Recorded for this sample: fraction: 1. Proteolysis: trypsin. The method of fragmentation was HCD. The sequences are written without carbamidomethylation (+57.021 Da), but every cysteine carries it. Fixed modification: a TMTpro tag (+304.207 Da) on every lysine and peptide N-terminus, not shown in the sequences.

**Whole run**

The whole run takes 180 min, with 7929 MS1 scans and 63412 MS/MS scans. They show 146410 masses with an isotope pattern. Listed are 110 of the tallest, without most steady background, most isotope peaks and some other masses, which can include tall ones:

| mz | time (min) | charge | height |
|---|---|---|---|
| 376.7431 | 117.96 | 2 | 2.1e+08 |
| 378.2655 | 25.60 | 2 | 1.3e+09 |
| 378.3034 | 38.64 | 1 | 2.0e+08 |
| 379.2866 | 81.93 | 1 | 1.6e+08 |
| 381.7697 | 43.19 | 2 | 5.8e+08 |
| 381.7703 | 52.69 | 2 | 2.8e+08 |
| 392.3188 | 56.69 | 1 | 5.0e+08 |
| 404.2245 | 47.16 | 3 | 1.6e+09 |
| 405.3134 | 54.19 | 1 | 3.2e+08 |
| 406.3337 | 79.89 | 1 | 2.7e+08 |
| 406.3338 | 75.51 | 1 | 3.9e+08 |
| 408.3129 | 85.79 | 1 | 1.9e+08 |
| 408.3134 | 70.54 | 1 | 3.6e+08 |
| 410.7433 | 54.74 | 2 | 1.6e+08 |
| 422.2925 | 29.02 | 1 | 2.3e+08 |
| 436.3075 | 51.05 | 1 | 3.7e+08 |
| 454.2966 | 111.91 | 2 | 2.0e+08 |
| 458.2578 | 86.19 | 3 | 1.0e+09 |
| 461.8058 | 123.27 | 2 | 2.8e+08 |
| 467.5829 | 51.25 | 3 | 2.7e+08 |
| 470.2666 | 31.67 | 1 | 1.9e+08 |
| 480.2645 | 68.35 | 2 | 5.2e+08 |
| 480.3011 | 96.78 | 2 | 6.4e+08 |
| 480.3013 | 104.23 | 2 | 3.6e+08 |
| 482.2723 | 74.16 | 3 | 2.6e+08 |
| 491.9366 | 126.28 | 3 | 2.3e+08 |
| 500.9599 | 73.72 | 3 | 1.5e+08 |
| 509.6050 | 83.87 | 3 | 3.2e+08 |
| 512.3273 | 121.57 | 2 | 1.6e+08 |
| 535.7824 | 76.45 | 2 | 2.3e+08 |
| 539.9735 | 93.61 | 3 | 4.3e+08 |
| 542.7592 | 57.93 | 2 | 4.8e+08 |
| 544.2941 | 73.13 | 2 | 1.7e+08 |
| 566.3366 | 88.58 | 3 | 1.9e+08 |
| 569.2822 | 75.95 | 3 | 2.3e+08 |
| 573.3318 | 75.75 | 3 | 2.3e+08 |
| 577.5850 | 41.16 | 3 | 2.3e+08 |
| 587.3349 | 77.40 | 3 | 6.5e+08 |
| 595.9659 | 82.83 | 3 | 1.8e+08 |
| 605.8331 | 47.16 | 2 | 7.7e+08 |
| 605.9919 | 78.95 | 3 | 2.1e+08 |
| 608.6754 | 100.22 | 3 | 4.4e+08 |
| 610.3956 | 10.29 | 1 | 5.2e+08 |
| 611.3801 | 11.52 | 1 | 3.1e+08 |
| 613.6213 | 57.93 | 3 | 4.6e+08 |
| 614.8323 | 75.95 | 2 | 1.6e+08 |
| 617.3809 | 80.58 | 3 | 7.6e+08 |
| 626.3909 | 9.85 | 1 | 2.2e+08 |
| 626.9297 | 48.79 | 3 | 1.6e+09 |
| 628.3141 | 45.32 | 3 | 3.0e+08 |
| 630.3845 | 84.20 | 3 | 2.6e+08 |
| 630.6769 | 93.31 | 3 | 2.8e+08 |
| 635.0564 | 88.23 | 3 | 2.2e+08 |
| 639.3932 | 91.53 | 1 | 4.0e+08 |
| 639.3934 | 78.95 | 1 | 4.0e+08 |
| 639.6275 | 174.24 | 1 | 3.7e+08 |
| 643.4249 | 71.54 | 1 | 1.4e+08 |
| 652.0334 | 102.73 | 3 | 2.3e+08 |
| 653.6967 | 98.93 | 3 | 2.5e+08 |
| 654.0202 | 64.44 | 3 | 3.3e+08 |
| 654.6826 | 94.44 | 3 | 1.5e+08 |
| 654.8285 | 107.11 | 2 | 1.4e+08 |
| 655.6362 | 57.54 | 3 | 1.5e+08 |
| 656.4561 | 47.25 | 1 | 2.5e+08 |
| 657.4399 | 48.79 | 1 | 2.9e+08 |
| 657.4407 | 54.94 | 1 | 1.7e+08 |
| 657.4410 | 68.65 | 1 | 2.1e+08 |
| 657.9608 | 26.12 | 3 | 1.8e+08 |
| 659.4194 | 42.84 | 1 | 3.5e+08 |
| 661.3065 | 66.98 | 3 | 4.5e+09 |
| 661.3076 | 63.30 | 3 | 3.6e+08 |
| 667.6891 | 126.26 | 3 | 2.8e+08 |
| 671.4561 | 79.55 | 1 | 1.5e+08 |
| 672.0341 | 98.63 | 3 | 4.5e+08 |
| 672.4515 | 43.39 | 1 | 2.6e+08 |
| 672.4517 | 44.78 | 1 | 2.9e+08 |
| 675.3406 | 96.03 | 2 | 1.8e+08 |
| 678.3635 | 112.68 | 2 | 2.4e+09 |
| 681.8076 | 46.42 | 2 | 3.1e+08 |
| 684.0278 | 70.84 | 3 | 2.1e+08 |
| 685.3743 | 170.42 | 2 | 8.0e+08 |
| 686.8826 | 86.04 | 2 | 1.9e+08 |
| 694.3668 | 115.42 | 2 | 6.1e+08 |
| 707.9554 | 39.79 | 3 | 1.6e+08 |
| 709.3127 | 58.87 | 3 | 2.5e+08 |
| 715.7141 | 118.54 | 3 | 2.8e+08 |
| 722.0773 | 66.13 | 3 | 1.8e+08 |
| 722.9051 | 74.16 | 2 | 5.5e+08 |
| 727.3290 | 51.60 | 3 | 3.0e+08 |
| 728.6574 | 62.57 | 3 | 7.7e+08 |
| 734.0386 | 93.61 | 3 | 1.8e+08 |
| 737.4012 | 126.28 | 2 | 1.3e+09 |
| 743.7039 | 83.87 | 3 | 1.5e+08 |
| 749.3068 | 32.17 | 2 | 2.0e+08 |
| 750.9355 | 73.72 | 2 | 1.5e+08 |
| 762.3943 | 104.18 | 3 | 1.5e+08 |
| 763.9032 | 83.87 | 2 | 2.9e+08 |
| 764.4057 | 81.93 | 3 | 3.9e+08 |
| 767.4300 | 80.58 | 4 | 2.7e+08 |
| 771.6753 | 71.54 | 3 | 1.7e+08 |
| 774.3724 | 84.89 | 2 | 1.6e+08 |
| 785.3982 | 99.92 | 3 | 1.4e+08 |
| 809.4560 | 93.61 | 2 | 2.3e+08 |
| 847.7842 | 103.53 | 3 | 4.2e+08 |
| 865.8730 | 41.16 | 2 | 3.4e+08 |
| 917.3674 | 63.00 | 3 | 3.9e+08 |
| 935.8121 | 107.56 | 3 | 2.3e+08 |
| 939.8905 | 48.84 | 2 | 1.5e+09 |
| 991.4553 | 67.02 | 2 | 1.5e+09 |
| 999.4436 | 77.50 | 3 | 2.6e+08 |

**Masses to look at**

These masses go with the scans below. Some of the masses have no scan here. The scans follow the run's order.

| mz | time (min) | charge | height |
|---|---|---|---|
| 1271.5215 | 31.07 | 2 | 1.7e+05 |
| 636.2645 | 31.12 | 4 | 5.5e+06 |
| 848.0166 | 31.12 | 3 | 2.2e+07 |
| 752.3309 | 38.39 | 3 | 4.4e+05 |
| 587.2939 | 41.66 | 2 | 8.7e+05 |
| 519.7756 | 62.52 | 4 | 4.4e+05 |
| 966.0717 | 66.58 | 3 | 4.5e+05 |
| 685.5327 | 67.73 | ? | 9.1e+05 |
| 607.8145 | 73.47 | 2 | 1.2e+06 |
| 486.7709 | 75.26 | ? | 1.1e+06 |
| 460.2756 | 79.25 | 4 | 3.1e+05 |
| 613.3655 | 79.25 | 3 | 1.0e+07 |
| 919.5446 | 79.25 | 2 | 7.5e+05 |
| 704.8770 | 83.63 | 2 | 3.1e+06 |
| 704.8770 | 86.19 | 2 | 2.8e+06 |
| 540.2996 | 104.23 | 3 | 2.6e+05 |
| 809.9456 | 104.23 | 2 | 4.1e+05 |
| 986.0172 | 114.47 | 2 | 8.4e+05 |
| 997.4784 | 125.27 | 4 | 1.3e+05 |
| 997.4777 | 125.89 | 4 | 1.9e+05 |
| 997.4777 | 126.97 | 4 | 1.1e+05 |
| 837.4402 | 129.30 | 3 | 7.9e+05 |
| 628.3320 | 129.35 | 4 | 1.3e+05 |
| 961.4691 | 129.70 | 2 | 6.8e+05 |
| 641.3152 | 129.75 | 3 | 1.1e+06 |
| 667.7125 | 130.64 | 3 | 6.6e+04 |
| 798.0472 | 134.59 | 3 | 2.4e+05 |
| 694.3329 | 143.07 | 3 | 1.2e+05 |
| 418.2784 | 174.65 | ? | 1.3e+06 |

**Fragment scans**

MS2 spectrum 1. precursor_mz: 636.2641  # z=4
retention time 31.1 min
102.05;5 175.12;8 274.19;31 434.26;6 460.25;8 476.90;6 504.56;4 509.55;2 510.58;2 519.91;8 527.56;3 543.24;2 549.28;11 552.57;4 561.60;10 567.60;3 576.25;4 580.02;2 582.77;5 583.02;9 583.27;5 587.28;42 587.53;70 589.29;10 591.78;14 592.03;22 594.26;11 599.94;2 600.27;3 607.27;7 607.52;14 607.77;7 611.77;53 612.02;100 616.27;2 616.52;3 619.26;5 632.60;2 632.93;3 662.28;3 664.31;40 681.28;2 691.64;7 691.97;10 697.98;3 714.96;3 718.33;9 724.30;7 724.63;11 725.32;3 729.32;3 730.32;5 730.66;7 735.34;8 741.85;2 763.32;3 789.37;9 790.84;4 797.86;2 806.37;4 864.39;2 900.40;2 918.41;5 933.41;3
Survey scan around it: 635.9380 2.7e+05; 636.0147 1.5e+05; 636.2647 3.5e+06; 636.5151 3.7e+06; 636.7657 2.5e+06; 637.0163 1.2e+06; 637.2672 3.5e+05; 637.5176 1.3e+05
Peak assignments:
175.12	y1
274.19	y2
460.25	y4
589.29	y5
718.33	y6
789.37	y7
918.41	y8
504.56	y13(3+)
434.26	b1
549.28	b2
664.31	b3
735.34	b4
864.39	b5
729.32	b10(2+)
900.40	y8-H2O
790.84	y14-H3PO4(2+)
933.41	b6-H3PO4
611.77	precursor-H3PO4(4+)
102.05	immonium E
612.02	precursor-H3PO4(4+) 13C
Match: EDDAES[Phospho]GGRRS[Phospho]EAEEGEVR
Posterior probability: 0.95
Next best: none in contention

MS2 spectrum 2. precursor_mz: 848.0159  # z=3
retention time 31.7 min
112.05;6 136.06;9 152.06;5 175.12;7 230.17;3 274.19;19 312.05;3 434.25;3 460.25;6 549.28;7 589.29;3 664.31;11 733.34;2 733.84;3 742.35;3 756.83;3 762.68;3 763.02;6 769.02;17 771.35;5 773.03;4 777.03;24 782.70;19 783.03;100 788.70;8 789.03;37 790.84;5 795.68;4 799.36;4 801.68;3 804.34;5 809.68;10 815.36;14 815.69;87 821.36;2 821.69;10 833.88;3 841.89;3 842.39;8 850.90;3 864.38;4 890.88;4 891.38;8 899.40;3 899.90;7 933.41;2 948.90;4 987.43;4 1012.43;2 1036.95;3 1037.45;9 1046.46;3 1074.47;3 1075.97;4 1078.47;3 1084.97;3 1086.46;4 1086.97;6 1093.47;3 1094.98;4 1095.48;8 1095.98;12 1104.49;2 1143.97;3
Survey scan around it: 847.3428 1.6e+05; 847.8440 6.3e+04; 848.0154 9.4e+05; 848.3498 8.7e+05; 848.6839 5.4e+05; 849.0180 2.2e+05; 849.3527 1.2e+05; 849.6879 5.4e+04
The same neutral mass as scan 1, in a different charge state. The peaks in common include scan 1's b1, b2, b3, b5, y1, y2, y4 and y5.
Peak assignments:
175.12	y1
274.19	y2
460.25	y4
589.29	y5
434.25	b1
549.28	b2
664.31	b3
864.38	b5
771.35	y7-H2O
987.43	y9-H3PO4
790.84	y14-H3PO4(2+)
890.88	y16-H3PO4(2+)
933.41	b6-H3PO4
815.36	precursor-H3PO4(3+)
891.38	y16-H3PO4(2+) 13C
Match: EDDAES[Phospho]GGRRS[Phospho]EAEEGEVR
Posterior probability: 0.90
Next best: none in contention

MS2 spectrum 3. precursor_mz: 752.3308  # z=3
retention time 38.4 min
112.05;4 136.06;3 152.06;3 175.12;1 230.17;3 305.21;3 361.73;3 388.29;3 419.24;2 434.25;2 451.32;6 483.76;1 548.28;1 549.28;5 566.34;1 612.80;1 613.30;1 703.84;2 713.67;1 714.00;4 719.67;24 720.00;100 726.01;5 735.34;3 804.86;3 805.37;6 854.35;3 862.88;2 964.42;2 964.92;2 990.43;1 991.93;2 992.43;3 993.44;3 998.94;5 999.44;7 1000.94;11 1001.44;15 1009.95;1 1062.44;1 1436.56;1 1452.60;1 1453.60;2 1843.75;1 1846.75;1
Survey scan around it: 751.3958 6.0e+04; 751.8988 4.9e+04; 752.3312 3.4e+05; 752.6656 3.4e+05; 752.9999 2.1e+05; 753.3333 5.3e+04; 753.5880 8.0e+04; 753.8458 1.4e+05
Peak assignments:
451.32	y1
566.34	y2
361.73	y3(2+)
419.24	y4(2+)
483.76	y5(2+)
548.28	y6(2+)
612.80	y7(2+)
434.25	b1
549.28	b2
735.34	b4
804.86	y11-H3PO4(2+)
1062.44	b7-H3PO4
719.67	precursor-H3PO4(3+)
305.21	tag ion
613.30	y7(2+) 13C
805.37	y11-H3PO4(2+) 13C
Match: EDGEES[Phospho]EEEDRDK
Posterior probability: 0.99
Next best: none in contention

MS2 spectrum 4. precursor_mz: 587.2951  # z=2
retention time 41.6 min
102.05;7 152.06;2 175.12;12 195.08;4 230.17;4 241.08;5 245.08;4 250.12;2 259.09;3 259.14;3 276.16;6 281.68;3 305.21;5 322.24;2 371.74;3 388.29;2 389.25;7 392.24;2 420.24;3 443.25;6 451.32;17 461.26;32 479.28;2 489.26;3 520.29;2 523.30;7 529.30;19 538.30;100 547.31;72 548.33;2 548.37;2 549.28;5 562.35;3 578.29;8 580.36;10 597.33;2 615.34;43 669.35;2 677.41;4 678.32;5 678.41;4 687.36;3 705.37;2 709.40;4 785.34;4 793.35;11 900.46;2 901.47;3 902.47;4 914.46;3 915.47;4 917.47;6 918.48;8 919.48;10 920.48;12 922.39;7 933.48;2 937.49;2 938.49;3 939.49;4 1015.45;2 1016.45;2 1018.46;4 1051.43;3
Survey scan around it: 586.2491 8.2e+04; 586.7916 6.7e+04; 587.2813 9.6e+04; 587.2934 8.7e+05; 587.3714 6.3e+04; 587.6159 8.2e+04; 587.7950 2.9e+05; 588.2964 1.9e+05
Peak assignments:
175.12	y1
276.16	y2
389.25	y3
615.34	y5
392.24	b1
785.34	b4
259.14	y2-NH3
597.33	y5-H2O
461.26	b2-H3PO4
687.36	b4-H3PO4
538.30	precursor-H3PO4(2+)
578.29	precursor-H2O(2+)
102.05	immonium E
305.21	tag ion
Match: SS[Phospho]PELTR
Posterior probability: 0.98
Next best: none in contention

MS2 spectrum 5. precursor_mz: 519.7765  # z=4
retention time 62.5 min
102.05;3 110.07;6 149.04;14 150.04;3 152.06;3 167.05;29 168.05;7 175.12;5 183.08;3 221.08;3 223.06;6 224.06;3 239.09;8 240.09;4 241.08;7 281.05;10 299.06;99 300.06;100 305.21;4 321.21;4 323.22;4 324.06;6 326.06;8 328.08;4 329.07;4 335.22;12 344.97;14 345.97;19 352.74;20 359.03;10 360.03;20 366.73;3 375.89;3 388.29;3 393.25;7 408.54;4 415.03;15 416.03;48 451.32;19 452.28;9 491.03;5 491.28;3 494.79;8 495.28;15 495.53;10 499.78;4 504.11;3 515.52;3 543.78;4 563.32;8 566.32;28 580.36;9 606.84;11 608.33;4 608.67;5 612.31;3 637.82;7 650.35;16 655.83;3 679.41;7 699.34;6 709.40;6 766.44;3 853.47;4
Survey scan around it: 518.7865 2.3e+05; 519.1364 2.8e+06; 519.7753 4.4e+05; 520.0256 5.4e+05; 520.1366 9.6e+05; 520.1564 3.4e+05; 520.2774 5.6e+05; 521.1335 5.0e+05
Peak assignments:
175.12	y1
352.74	y3(2+)
543.78	y6(2+)
612.31	y7(2+)
408.54	y7(3+)
655.83	y8(2+)
699.34	y9(2+)
452.28	b1
566.32	b2
679.41	b3
766.44	b4
853.47	b5
494.79	y6-H3PO4(2+)
563.32	y7-H3PO4(2+)
606.84	y8-H3PO4(2+)
650.35	y9-H3PO4(2+)
637.82	b9-H3PO4(2+)
495.28	precursor-H3PO4(4+)
515.52	precursor-NH3(4+)
110.07	immonium H
305.21	tag ion
495.53	precursor-H3PO4(4+) 13C
Match: FNLSSHSQS[Phospho]PKR
Posterior probability: 0.70
Next best: FNLSSHS[Phospho]QSPKR (confidence 0.30)
Too few site-determining ions to place the modification firmly.

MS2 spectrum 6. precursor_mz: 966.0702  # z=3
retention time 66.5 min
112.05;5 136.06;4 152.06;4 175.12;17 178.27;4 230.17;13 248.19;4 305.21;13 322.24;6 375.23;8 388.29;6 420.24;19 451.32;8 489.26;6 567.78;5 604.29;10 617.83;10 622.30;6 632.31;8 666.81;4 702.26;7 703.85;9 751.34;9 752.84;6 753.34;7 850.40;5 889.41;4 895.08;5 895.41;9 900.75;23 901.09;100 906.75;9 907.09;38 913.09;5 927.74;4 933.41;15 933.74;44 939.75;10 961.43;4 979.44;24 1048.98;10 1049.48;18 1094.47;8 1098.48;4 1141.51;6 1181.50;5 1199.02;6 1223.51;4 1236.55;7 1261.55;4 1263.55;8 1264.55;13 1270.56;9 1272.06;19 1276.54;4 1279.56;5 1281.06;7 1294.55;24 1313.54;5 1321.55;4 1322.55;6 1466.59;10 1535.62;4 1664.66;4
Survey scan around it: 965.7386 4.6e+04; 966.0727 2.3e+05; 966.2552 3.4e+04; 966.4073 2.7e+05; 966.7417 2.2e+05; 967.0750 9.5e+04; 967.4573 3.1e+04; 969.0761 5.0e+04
Peak assignments:
175.12	y1
375.23	y3
751.34	y6
850.40	y7
979.44	y8
1094.47	y9
1223.51	y10
1294.55	y11
1466.59	y13
420.24	b1
702.26	b3
567.78	b4(2+)
632.31	b5(2+)
961.43	y8-H2O
1276.54	y11-H2O
1535.62	y14-H3PO4
1664.66	y15-H3PO4
1048.98	y16-H3PO4(2+)
489.26	b2-H3PO4
604.29	b3-H3PO4
666.81	b6-H3PO4(2+)
752.84	b8-H3PO4(2+)
933.41	precursor-H3PO4(3+)
305.21	tag ion
753.34	b8-H3PO4(2+) 13C
933.74	precursor-H3PO4(3+) 13C
1049.48	y16-H3PO4(2+) 13C
Match: DS[Phospho]DKES[Phospho]GDAEDEVSCETVR
Posterior probability: 0.99
Next best: none in contention

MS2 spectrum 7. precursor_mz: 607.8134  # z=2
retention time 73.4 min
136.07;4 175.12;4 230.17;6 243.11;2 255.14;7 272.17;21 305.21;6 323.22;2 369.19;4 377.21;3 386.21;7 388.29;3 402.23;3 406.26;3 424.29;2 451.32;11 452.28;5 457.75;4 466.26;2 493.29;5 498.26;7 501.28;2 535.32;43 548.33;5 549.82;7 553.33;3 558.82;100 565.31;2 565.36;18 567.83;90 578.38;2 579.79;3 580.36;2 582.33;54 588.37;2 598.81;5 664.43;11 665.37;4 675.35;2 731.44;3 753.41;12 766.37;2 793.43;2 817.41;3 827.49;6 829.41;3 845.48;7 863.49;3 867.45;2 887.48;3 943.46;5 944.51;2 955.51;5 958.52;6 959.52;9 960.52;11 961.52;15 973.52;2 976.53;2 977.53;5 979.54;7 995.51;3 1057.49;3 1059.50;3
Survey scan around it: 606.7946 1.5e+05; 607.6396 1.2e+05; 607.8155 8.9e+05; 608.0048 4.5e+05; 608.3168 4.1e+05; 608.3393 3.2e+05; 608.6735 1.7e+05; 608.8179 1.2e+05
Peak assignments:
175.12	y1
272.17	y2
386.21	y3
582.33	y5
452.28	b1
829.41	b4
943.46	b5
255.14	y2-NH3
369.19	y3-NH3
565.31	y5-NH3
665.37	y6-H3PO4
535.32	b2-H3PO4
731.44	b4-H3PO4
845.48	b5-H3PO4
424.29	a1
558.82	precursor-H3PO4(2+)
598.81	precursor-H2O(2+)
305.21	tag ion
Match: FT[Phospho]PVNPR
Posterior probability: 0.99
Next best: none in contention

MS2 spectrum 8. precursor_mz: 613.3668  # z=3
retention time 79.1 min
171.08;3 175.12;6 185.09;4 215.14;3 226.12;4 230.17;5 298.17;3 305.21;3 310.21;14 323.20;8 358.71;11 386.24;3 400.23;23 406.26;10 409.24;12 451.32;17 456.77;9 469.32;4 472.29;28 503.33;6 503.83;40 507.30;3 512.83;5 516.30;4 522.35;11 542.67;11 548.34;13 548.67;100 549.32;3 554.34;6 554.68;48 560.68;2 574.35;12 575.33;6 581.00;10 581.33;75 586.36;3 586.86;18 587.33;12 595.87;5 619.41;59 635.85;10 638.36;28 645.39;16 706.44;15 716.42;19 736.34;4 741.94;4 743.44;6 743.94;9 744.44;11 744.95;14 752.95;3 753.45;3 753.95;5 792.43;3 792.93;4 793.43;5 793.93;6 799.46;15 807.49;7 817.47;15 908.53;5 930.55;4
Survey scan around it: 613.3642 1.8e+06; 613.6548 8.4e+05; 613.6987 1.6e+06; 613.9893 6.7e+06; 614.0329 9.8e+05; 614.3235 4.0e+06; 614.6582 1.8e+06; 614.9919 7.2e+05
Peak assignments:
451.32	y1
522.35	y2
619.41	y3
310.21	y3(2+)
706.44	y4
807.49	y5
908.53	y6
406.26	b1
574.35	b3
645.39	b4
716.42	b5
817.47	b6
930.55	b7
799.46	b6-H2O
305.21	tag ion
Match: TPAAATLTTSPAK
Posterior probability: 0.99
Next best: none in contention

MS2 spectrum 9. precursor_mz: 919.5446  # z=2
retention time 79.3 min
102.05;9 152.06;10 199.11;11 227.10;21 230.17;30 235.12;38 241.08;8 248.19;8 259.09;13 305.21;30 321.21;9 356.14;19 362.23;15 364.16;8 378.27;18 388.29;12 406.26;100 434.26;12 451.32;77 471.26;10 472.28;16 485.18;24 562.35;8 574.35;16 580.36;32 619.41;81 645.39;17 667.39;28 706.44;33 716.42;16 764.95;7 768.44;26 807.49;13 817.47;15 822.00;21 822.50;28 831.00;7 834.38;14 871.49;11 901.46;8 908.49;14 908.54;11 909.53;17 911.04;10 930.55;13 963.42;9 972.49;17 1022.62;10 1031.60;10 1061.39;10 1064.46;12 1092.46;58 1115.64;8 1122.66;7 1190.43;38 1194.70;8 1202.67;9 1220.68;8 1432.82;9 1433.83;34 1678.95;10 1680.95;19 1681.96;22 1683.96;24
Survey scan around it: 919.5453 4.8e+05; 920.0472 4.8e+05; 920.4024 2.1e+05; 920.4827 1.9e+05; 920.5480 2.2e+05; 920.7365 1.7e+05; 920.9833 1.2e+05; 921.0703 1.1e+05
The same neutral mass as scan 8, in a different charge state and at about the same time. Recurring here: scan 8's b5, b6, b7, y1, y3, y4, y5 and y6.
Peak assignments:
451.32	y1
619.41	y3
706.44	y4
807.49	y5
908.54	y6
1122.66	y8
1432.82	y12
406.26	b1
574.35	b3
645.39	b4
716.42	b5
817.47	b6
930.55	b7
1031.60	b8
378.27	a1
305.21	tag ion
Match: TPAAATLTTSPAK
Posterior probability: 0.99
Next best: none in contention

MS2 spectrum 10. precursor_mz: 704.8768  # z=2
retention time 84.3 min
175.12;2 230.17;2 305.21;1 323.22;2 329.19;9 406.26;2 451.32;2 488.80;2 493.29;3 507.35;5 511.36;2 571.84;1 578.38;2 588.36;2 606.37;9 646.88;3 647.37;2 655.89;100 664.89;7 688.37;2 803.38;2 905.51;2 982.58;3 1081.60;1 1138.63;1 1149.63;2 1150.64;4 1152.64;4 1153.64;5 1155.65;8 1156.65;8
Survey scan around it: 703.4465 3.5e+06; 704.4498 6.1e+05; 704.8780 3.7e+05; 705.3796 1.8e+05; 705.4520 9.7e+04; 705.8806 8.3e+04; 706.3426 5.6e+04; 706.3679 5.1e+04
Peak assignments:
175.12	y1
329.19	y3
803.38	y7
406.26	b1
493.29	b2
606.37	b3
905.51	y9-H3PO4
588.36	b3-H2O
982.58	b7-H3PO4
578.38	a3
655.89	precursor-H3PO4(2+)
305.21	tag ion
Match: TSLPPIS[Phospho]PGR
Posterior probability: 0.95
Next best: none in contention

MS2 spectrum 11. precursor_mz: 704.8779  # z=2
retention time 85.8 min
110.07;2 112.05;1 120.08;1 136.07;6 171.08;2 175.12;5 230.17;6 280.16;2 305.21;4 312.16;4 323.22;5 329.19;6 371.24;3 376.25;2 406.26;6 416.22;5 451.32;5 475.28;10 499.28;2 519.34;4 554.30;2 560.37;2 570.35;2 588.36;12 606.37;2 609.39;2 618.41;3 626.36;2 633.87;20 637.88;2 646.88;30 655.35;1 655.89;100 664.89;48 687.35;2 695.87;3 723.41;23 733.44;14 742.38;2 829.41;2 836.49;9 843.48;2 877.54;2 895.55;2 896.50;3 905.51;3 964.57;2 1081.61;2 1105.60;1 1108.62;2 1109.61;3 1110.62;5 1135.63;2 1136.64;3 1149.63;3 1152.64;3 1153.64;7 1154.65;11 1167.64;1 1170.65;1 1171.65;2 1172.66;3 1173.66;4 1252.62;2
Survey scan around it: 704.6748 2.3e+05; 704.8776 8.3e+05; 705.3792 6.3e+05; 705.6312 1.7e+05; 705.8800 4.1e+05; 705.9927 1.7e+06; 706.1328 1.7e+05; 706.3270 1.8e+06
Same precursor as scan 10, but 2 min later. A modification may sit on another residue here, which would move the fragments between the two sites. The peaks in common include that scan's b1, y1 and y3.
Peak assignments:
175.12	y1
329.19	y3
416.22	y4
626.36	y6
723.41	y7
836.49	y8
406.26	b1
312.16	y3-NH3
905.51	y9-H3PO4
475.28	b2-H3PO4
588.36	b3-H3PO4
895.55	b6-H3PO4
655.89	precursor-H3PO4(2+)
695.87	precursor-H2O(2+)
305.21	tag ion
Match: TS[Phospho]LPPISPGR
Posterior probability: 0.99
Next best: none in contention

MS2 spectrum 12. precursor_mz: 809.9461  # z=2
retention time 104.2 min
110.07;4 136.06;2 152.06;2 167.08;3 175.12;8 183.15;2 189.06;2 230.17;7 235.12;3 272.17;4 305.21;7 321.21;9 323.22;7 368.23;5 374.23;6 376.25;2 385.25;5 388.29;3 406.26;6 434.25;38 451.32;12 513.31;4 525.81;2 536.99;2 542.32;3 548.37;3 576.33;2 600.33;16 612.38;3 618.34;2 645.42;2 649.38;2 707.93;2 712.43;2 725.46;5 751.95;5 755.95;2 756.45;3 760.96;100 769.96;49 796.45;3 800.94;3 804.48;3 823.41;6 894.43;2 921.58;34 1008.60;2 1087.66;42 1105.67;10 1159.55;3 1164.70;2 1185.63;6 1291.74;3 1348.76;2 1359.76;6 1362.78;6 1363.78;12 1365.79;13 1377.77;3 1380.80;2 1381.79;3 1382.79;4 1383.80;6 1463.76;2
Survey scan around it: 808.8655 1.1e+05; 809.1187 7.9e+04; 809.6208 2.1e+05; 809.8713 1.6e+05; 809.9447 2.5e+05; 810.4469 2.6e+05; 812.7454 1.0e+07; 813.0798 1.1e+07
Peak assignments:
175.12	y1
385.25	y3
513.31	y4
612.38	y5
725.46	y6
921.58	y8
1185.63	y10
434.25	b1
894.43	b5
368.23	y3-NH3
1087.66	y10-H3PO4
600.33	b3-H3PO4
796.45	b5-H3PO4
1008.60	b7-H3PO4
406.26	a1
760.96	precursor-H3PO4(2+)
800.94	precursor-H2O(2+)
305.21	tag ion
Match: EPS[Phospho]PVLVQPLR
Posterior probability: 0.98
Next best: none in contention

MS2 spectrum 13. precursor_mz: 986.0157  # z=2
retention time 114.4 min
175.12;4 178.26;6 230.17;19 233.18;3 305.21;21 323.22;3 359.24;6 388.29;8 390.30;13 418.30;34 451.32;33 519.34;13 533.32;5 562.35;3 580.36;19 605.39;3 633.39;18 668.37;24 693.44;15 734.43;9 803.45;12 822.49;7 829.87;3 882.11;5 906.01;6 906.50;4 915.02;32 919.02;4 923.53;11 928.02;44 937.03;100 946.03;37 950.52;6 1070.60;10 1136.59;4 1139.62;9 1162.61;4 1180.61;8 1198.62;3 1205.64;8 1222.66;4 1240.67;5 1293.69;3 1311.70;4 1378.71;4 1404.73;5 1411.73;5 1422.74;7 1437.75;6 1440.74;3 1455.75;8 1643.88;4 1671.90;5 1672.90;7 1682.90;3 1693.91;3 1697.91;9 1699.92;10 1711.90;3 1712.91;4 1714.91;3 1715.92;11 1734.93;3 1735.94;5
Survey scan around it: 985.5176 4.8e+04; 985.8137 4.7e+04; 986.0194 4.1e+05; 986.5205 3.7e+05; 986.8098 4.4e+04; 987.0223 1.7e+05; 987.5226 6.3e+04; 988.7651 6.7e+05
Peak assignments: none
Match: none found

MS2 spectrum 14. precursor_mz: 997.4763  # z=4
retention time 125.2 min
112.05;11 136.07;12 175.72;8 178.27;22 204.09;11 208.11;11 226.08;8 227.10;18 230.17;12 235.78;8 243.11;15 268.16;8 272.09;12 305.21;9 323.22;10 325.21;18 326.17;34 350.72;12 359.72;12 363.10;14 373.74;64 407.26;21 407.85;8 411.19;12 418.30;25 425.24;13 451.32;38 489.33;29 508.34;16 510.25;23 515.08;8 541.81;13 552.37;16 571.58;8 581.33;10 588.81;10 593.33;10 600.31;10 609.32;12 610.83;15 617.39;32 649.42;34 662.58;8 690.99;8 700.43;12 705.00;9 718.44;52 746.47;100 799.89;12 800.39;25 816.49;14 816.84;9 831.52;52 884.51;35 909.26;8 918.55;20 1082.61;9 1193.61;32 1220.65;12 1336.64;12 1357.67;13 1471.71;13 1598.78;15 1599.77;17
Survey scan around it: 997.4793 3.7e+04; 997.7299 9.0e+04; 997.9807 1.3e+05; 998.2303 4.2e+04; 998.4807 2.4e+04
Peak assignments:
451.32	y1
552.37	y2
649.42	y3
325.21	y3(2+)
746.47	y4
373.74	y4(2+)
418.30	b1
489.33	b2
617.39	b3
718.44	b4
831.52	b5
918.55	b6
1193.61	b8
1598.78	b11
700.43	b4-H2O
227.10	internal PE
243.11	internal NQ
326.17	internal PEV
363.10	internal SCD
425.24	internal PEVV
136.07	immonium Y
305.21	tag ion
1599.77	b11 13C
Match: LAQTLSCDYNQPS[Phospho]PEVVSVAASS[Phospho]PTSSPPTK
Posterior probability: 0.20
Next best: LAQTLSCDYNQPSPEVVSVAASS[Phospho]PTSS[Phospho]PPTK (confidence 0.10); LAQTLSCDYNQPSPEVVSVAAS[Phospho]S[Phospho]PTSSPPTK (confidence 0.10); LAQTLSCDYNQPS[Phospho]PEVVS[Phospho]VAASSPTSSPPTK (confidence 0.05); another sequence or form (confidence 0.55)
Too few site-determining ions to place the modification firmly.

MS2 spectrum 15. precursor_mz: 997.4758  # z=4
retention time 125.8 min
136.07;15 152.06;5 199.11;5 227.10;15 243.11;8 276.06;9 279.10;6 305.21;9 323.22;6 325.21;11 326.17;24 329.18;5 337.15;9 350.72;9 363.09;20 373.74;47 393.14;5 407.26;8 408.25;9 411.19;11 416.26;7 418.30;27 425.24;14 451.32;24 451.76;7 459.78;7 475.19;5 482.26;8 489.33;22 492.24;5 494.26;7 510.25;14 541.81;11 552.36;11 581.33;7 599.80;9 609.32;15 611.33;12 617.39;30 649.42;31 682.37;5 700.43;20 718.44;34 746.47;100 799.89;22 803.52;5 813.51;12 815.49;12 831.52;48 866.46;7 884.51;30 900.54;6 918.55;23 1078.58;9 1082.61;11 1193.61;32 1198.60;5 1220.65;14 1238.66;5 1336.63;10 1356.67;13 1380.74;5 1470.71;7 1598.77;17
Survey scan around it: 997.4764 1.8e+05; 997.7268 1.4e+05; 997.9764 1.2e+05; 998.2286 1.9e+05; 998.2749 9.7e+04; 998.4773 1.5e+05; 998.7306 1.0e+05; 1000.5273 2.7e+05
Peak assignments:
451.32	y1
552.36	y2
649.42	y3
325.21	y3(2+)
746.47	y4
373.74	y4(2+)
1198.60	y8
599.80	y8(2+)
418.30	b1
489.33	b2
617.39	b3
718.44	b4
831.52	b5
918.55	b6
1078.58	b7
1193.61	b8
1356.67	b9
1470.71	b10
1598.77	b11
815.49	y5-H3PO4
408.25	y5-H3PO4(2+)
451.76	y6-H3PO4(2+)
492.24	y6-NH3(2+)
700.43	b4-H2O
813.51	b5-H2O
900.54	b6-H2O
803.52	a5
199.11	internal PT
227.10	internal PE
243.11	internal NQ
276.06	internal CD
279.10	internal DY
326.17	internal PEV
329.18	internal SVAA
363.09	internal SCD
393.14	internal DYN
411.19	internal PSPE
425.24	internal PEVV
510.25	internal PSPEV
609.32	internal PSPEVV
136.07	immonium Y
305.21	tag ion
Match: LAQTLSCDYNQPSPEVVSVAASS[Phospho]PTSS[Phospho]PPTK
Posterior probability: 0.45
Next best: LAQTLSCDYNQPS[Phospho]PEVVSVAASSPTSS[Phospho]PPTK (confidence 0.30); LAQTLSCDYNQPSPEVVSVAAS[Phospho]SPTSS[Phospho]PPTK (confidence 0.10); LAQTLSCDYNQPSPEVVS[Phospho]VAASSPTSS[Phospho]PPTK (confidence 0.10)
Too few site-determining ions to place the modification firmly.

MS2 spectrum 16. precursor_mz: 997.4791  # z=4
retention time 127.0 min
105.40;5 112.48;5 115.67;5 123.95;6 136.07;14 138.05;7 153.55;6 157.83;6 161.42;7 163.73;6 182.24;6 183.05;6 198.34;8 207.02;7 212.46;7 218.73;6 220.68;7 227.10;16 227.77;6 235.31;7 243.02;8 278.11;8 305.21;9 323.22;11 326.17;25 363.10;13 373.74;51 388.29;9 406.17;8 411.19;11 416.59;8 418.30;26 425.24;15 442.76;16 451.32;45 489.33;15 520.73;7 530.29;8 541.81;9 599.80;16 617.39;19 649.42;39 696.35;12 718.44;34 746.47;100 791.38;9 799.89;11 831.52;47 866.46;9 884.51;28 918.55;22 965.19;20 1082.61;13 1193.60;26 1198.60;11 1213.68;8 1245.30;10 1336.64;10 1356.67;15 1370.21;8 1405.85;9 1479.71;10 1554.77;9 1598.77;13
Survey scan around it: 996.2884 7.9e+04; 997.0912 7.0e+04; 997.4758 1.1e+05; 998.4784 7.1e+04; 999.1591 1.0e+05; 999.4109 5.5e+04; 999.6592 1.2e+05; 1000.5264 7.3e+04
Peak assignments:
451.32	y1
649.42	y3
746.47	y4
373.74	y4(2+)
1198.60	y8
599.80	y8(2+)
418.30	b1
489.33	b2
617.39	b3
718.44	b4
831.52	b5
918.55	b6
1193.60	b8
1356.67	b9
1598.77	b11
227.10	internal PE
278.11	internal YN
326.17	internal PEV
363.10	internal SCD
406.17	internal YNQ
411.19	internal PSPE
425.24	internal PEVV
136.07	immonium Y
305.21	tag ion
Match: LAQTLSCDYNQPSPEVVSVAASS[Phospho]PTSS[Phospho]PPTK
Posterior probability: 0.25
Next best: LAQTLSCDYNQPS[Phospho]PEVVSVAASSPTSS[Phospho]PPTK (confidence 0.15); LAQTLSCDYNQPSPEVVSVAASS[Phospho]PTS[Phospho]SPPTK (confidence 0.15); LAQTLSCDYNQPS[Phospho]PEVVSVAASSPTS[Phospho]SPPTK (confidence 0.10); another sequence or form (confidence 0.35)
Too few site-determining ions to place the modification firmly.

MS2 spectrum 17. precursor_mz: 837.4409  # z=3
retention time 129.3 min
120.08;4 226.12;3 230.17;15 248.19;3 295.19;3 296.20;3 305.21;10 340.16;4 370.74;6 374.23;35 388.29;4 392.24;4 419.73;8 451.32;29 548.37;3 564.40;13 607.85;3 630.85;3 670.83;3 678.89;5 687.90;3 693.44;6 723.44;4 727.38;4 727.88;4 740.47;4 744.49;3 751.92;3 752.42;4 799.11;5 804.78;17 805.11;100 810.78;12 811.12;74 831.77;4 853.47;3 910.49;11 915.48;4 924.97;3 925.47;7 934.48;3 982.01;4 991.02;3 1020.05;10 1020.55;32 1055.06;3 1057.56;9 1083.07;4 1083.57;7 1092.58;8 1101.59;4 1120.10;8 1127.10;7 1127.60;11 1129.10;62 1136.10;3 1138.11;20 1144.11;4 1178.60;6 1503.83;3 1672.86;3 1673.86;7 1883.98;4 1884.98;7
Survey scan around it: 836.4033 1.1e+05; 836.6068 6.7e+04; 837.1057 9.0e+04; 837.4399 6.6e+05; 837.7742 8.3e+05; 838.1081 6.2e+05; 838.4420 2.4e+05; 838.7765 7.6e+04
Peak assignments:
451.32	y1
564.40	y2
693.44	y3
853.47	y4
910.49	y5
1057.56	y6
1672.86	y11
1020.05	y14(2+)
419.73	b4(2+)
670.83	b8(2+)
727.38	b9(2+)
740.47	b4-H3PO4
370.74	b4-H3PO4(2+)
751.92	b10-H3PO4(2+)
924.97	b13-H3PO4(2+)
804.78	precursor-H3PO4(3+)
831.77	precursor-NH3(3+)
340.16	internal PQN
120.08	immonium F
305.21	tag ion
727.88	b9(2+) 13C
752.42	b10-H3PO4(2+) 13C
Match: S[Phospho]PLRPQNYLFGCELK
Posterior probability: 0.99
Next best: none in contention

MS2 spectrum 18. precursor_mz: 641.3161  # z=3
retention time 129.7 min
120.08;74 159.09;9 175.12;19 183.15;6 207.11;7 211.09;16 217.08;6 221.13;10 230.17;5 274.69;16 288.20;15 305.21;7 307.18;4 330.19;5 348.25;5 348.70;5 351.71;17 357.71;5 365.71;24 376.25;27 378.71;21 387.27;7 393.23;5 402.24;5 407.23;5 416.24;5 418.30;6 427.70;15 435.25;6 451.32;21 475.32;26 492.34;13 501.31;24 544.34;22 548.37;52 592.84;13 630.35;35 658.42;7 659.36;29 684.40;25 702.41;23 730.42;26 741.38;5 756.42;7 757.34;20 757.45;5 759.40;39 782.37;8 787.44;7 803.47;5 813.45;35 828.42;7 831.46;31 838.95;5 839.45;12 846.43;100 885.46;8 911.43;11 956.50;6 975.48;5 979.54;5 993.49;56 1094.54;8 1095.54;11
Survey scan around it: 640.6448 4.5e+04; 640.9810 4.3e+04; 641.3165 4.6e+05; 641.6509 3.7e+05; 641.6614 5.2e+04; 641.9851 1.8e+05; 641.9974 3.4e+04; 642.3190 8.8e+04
Peak assignments:
175.12	y1
288.20	y2
387.27	y3
501.31	y4
630.35	y5
759.40	y6
846.43	y7
993.49	y8
1094.54	y9
376.25	b1
475.32	b2
741.38	y6-H2O
828.42	y7-H2O
975.48	y8-H2O
544.34	b3-H3PO4
730.42	b4-H3PO4
831.46	b5-H3PO4
911.43	b5-H2O
348.25	a1
217.08	internal SE
120.08	immonium F
159.09	immonium W
305.21	tag ion
Match: AVS[Phospho]WTFSEENVIR
Posterior probability: 0.99
Next best: none in contention

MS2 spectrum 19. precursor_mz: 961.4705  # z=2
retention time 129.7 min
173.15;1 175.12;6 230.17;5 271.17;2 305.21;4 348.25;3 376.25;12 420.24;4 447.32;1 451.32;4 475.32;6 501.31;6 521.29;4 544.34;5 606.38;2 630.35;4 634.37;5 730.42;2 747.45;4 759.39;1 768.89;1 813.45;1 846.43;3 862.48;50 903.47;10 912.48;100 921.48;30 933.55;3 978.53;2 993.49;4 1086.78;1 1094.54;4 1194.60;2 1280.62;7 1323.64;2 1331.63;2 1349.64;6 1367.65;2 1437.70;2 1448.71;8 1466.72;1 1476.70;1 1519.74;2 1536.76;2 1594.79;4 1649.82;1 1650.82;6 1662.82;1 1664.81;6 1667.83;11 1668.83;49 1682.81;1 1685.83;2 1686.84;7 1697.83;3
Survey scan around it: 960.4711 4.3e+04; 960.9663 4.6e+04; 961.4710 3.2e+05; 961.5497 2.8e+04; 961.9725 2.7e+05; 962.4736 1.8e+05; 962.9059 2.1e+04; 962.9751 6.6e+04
The same neutral mass as scan 18, at another charge and at about the same time. Recurring here: scan 18's b2, y1, y4, y5, y6, y7, y8 and y9.
Peak assignments:
175.12	y1
501.31	y4
630.35	y5
759.39	y6
846.43	y7
993.49	y8
1094.54	y9
1280.62	y10
376.25	b1
475.32	b2
271.17	y2-NH3
1349.64	y11-H3PO4
1448.71	y12-H3PO4
544.34	b3-H3PO4
730.42	b4-H3PO4
978.53	b6-H3PO4
1194.60	b8-H3PO4
1323.64	b9-H3PO4
1437.70	b10-H3PO4
1536.76	b11-H3PO4
348.25	a1
447.32	a2
912.48	precursor-H3PO4(2+)
305.21	tag ion
Match: AVS[Phospho]WTFSEENVIR
Posterior probability: 0.99
Next best: none in contention

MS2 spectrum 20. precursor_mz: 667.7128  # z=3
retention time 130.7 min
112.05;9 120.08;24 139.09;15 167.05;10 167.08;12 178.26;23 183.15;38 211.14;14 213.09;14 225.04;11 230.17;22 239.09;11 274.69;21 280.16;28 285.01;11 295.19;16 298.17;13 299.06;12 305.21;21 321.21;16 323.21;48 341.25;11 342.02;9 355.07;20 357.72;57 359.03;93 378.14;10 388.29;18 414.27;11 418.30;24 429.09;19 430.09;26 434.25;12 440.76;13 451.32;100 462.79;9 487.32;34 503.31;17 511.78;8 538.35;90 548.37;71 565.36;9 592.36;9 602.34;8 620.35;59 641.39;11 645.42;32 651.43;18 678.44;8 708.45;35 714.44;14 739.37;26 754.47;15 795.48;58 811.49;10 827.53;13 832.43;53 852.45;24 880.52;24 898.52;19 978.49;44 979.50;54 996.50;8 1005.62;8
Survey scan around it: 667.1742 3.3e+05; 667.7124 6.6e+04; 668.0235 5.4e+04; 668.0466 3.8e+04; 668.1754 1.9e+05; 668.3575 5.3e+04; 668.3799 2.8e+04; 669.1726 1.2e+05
Peak assignments:
451.32	y1
538.35	y2
651.43	y3
708.45	y4
795.48	y5
1005.62	y7
503.31	y7(2+)
418.30	b1
739.37	b4
852.45	b5
996.50	b7
487.32	b2-H3PO4
641.39	b4-H3PO4
754.47	b5-H3PO4
811.49	b6-H3PO4
898.52	b7-H3PO4
978.49	b7-H2O
280.16	internal SPI-H2O
298.17	internal SPI
305.21	tag ion
979.50	b7-H2O 13C
Match: LS[Phospho]PGLGSPISGLSK
Posterior probability: 0.98
Next best: none in contention

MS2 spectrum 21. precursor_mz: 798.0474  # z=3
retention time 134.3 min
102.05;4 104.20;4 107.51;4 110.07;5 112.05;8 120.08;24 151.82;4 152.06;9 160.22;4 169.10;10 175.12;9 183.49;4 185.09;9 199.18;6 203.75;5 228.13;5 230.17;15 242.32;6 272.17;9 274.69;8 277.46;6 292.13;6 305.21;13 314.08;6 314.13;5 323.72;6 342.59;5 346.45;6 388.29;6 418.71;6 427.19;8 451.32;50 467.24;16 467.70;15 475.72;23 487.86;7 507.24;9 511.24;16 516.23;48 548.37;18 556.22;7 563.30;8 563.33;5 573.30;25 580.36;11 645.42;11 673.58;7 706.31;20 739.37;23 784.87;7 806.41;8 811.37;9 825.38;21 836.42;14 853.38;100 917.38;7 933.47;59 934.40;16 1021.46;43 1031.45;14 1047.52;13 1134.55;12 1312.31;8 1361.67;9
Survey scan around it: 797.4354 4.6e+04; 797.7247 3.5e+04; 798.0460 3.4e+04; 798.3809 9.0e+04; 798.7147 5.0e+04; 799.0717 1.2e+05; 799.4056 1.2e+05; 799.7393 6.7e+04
Peak assignments:
175.12	y1
573.30	y5
934.40	y8
467.70	y8(2+)
1031.45	y9
516.23	y9(2+)
706.31	b3
853.38	b4
1021.46	b6
1134.55	b7
1361.67	b9
739.37	y7-H3PO4
836.42	y8-H3PO4
917.38	y8-NH3
418.71	y8-H3PO4(2+)
933.47	y9-H3PO4
467.24	y9-H3PO4(2+)
1047.52	y10-H3PO4
825.38	a4
169.10	internal PA
228.13	internal LN
102.05	immonium E
120.08	immonium F
305.21	tag ion
Match: GTY[Phospho]FPAILNPPPS[Phospho]PATER
Posterior probability: 0.99
Next best: none in contention

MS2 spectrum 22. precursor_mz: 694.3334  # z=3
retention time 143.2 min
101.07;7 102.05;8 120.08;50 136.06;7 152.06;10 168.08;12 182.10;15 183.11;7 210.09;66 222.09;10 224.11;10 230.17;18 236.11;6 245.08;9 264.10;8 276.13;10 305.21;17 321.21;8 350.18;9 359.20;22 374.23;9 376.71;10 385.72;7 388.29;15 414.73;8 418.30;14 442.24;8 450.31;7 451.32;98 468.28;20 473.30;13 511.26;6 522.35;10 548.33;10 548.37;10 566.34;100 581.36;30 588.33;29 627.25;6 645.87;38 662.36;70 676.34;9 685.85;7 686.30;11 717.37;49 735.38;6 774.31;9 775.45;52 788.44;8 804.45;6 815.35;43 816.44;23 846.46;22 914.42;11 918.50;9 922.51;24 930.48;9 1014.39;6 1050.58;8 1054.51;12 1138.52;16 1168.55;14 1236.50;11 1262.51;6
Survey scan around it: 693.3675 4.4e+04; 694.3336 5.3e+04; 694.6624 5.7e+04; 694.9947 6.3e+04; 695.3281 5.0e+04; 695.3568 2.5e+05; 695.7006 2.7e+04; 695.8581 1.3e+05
Peak assignments:
359.20	y3
627.25	y5
774.31	y6
418.30	b1
662.36	b3
775.45	b4
922.51	b5
1050.58	b6
442.24	y4-H3PO4
676.34	y6-H3PO4
1014.39	y8-NH3
101.07	immonium Q
102.05	immonium E
120.08	immonium F
305.21	tag ion
Match: LEDIFQQEFST[Phospho]PSR
Posterior probability: 0.85
Next best: LEDIFQQEFS[Phospho]TPSR (confidence 0.10)
Too few site-determining ions to place the modification firmly.

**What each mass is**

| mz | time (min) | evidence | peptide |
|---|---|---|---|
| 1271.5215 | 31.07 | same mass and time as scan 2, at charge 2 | EDDAES[Phospho]GGRRS[Phospho]EAEEGEVR |
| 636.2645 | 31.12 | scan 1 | EDDAES[Phospho]GGRRS[Phospho]EAEEGEVR |
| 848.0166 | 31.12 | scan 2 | EDDAES[Phospho]GGRRS[Phospho]EAEEGEVR |
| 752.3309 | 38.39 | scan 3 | EDGEES[Phospho]EEEDRDK |
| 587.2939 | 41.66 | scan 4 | SS[Phospho]PELTR |
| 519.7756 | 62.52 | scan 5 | FNLSSHSQS[Phospho]PKR (site uncertain) |
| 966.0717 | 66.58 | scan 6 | DS[Phospho]DKES[Phospho]GDAEDEVSCETVR |
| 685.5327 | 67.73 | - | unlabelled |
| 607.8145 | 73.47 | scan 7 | FT[Phospho]PVNPR |
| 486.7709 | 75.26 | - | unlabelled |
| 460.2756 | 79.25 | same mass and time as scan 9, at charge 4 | TPAAATLTTSPAK |
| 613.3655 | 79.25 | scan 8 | TPAAATLTTSPAK |
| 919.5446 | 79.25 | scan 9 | TPAAATLTTSPAK |
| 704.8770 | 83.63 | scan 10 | TSLPPIS[Phospho]PGR |
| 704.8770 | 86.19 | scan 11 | TS[Phospho]LPPISPGR |
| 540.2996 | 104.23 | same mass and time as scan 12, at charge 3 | EPS[Phospho]PVLVQPLR |
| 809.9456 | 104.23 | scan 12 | EPS[Phospho]PVLVQPLR |
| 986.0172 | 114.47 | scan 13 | unlabelled |
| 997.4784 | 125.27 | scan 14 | LAQTLSCDYNQPS[Phospho]PEVVSVAASS[Phospho]PTSSPPTK (only a guess) |
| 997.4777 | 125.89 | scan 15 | LAQTLSCDYNQPSPEVVSVAASS[Phospho]PTSS[Phospho]PPTK (site uncertain) |
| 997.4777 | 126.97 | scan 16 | LAQTLSCDYNQPSPEVVSVAASS[Phospho]PTSS[Phospho]PPTK (only a guess) |
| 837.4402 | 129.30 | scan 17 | S[Phospho]PLRPQNYLFGCELK |
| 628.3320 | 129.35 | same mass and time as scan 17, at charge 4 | S[Phospho]PLRPQNYLFGCELK |
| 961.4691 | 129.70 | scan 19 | AVS[Phospho]WTFSEENVIR |
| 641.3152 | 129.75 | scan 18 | AVS[Phospho]WTFSEENVIR |
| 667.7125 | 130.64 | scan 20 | LS[Phospho]PGLGSPISGLSK |
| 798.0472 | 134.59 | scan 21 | GTY[Phospho]FPAILNPPPS[Phospho]PATER |
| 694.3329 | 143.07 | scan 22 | LEDIFQQEFST[Phospho]PSR (site uncertain) |
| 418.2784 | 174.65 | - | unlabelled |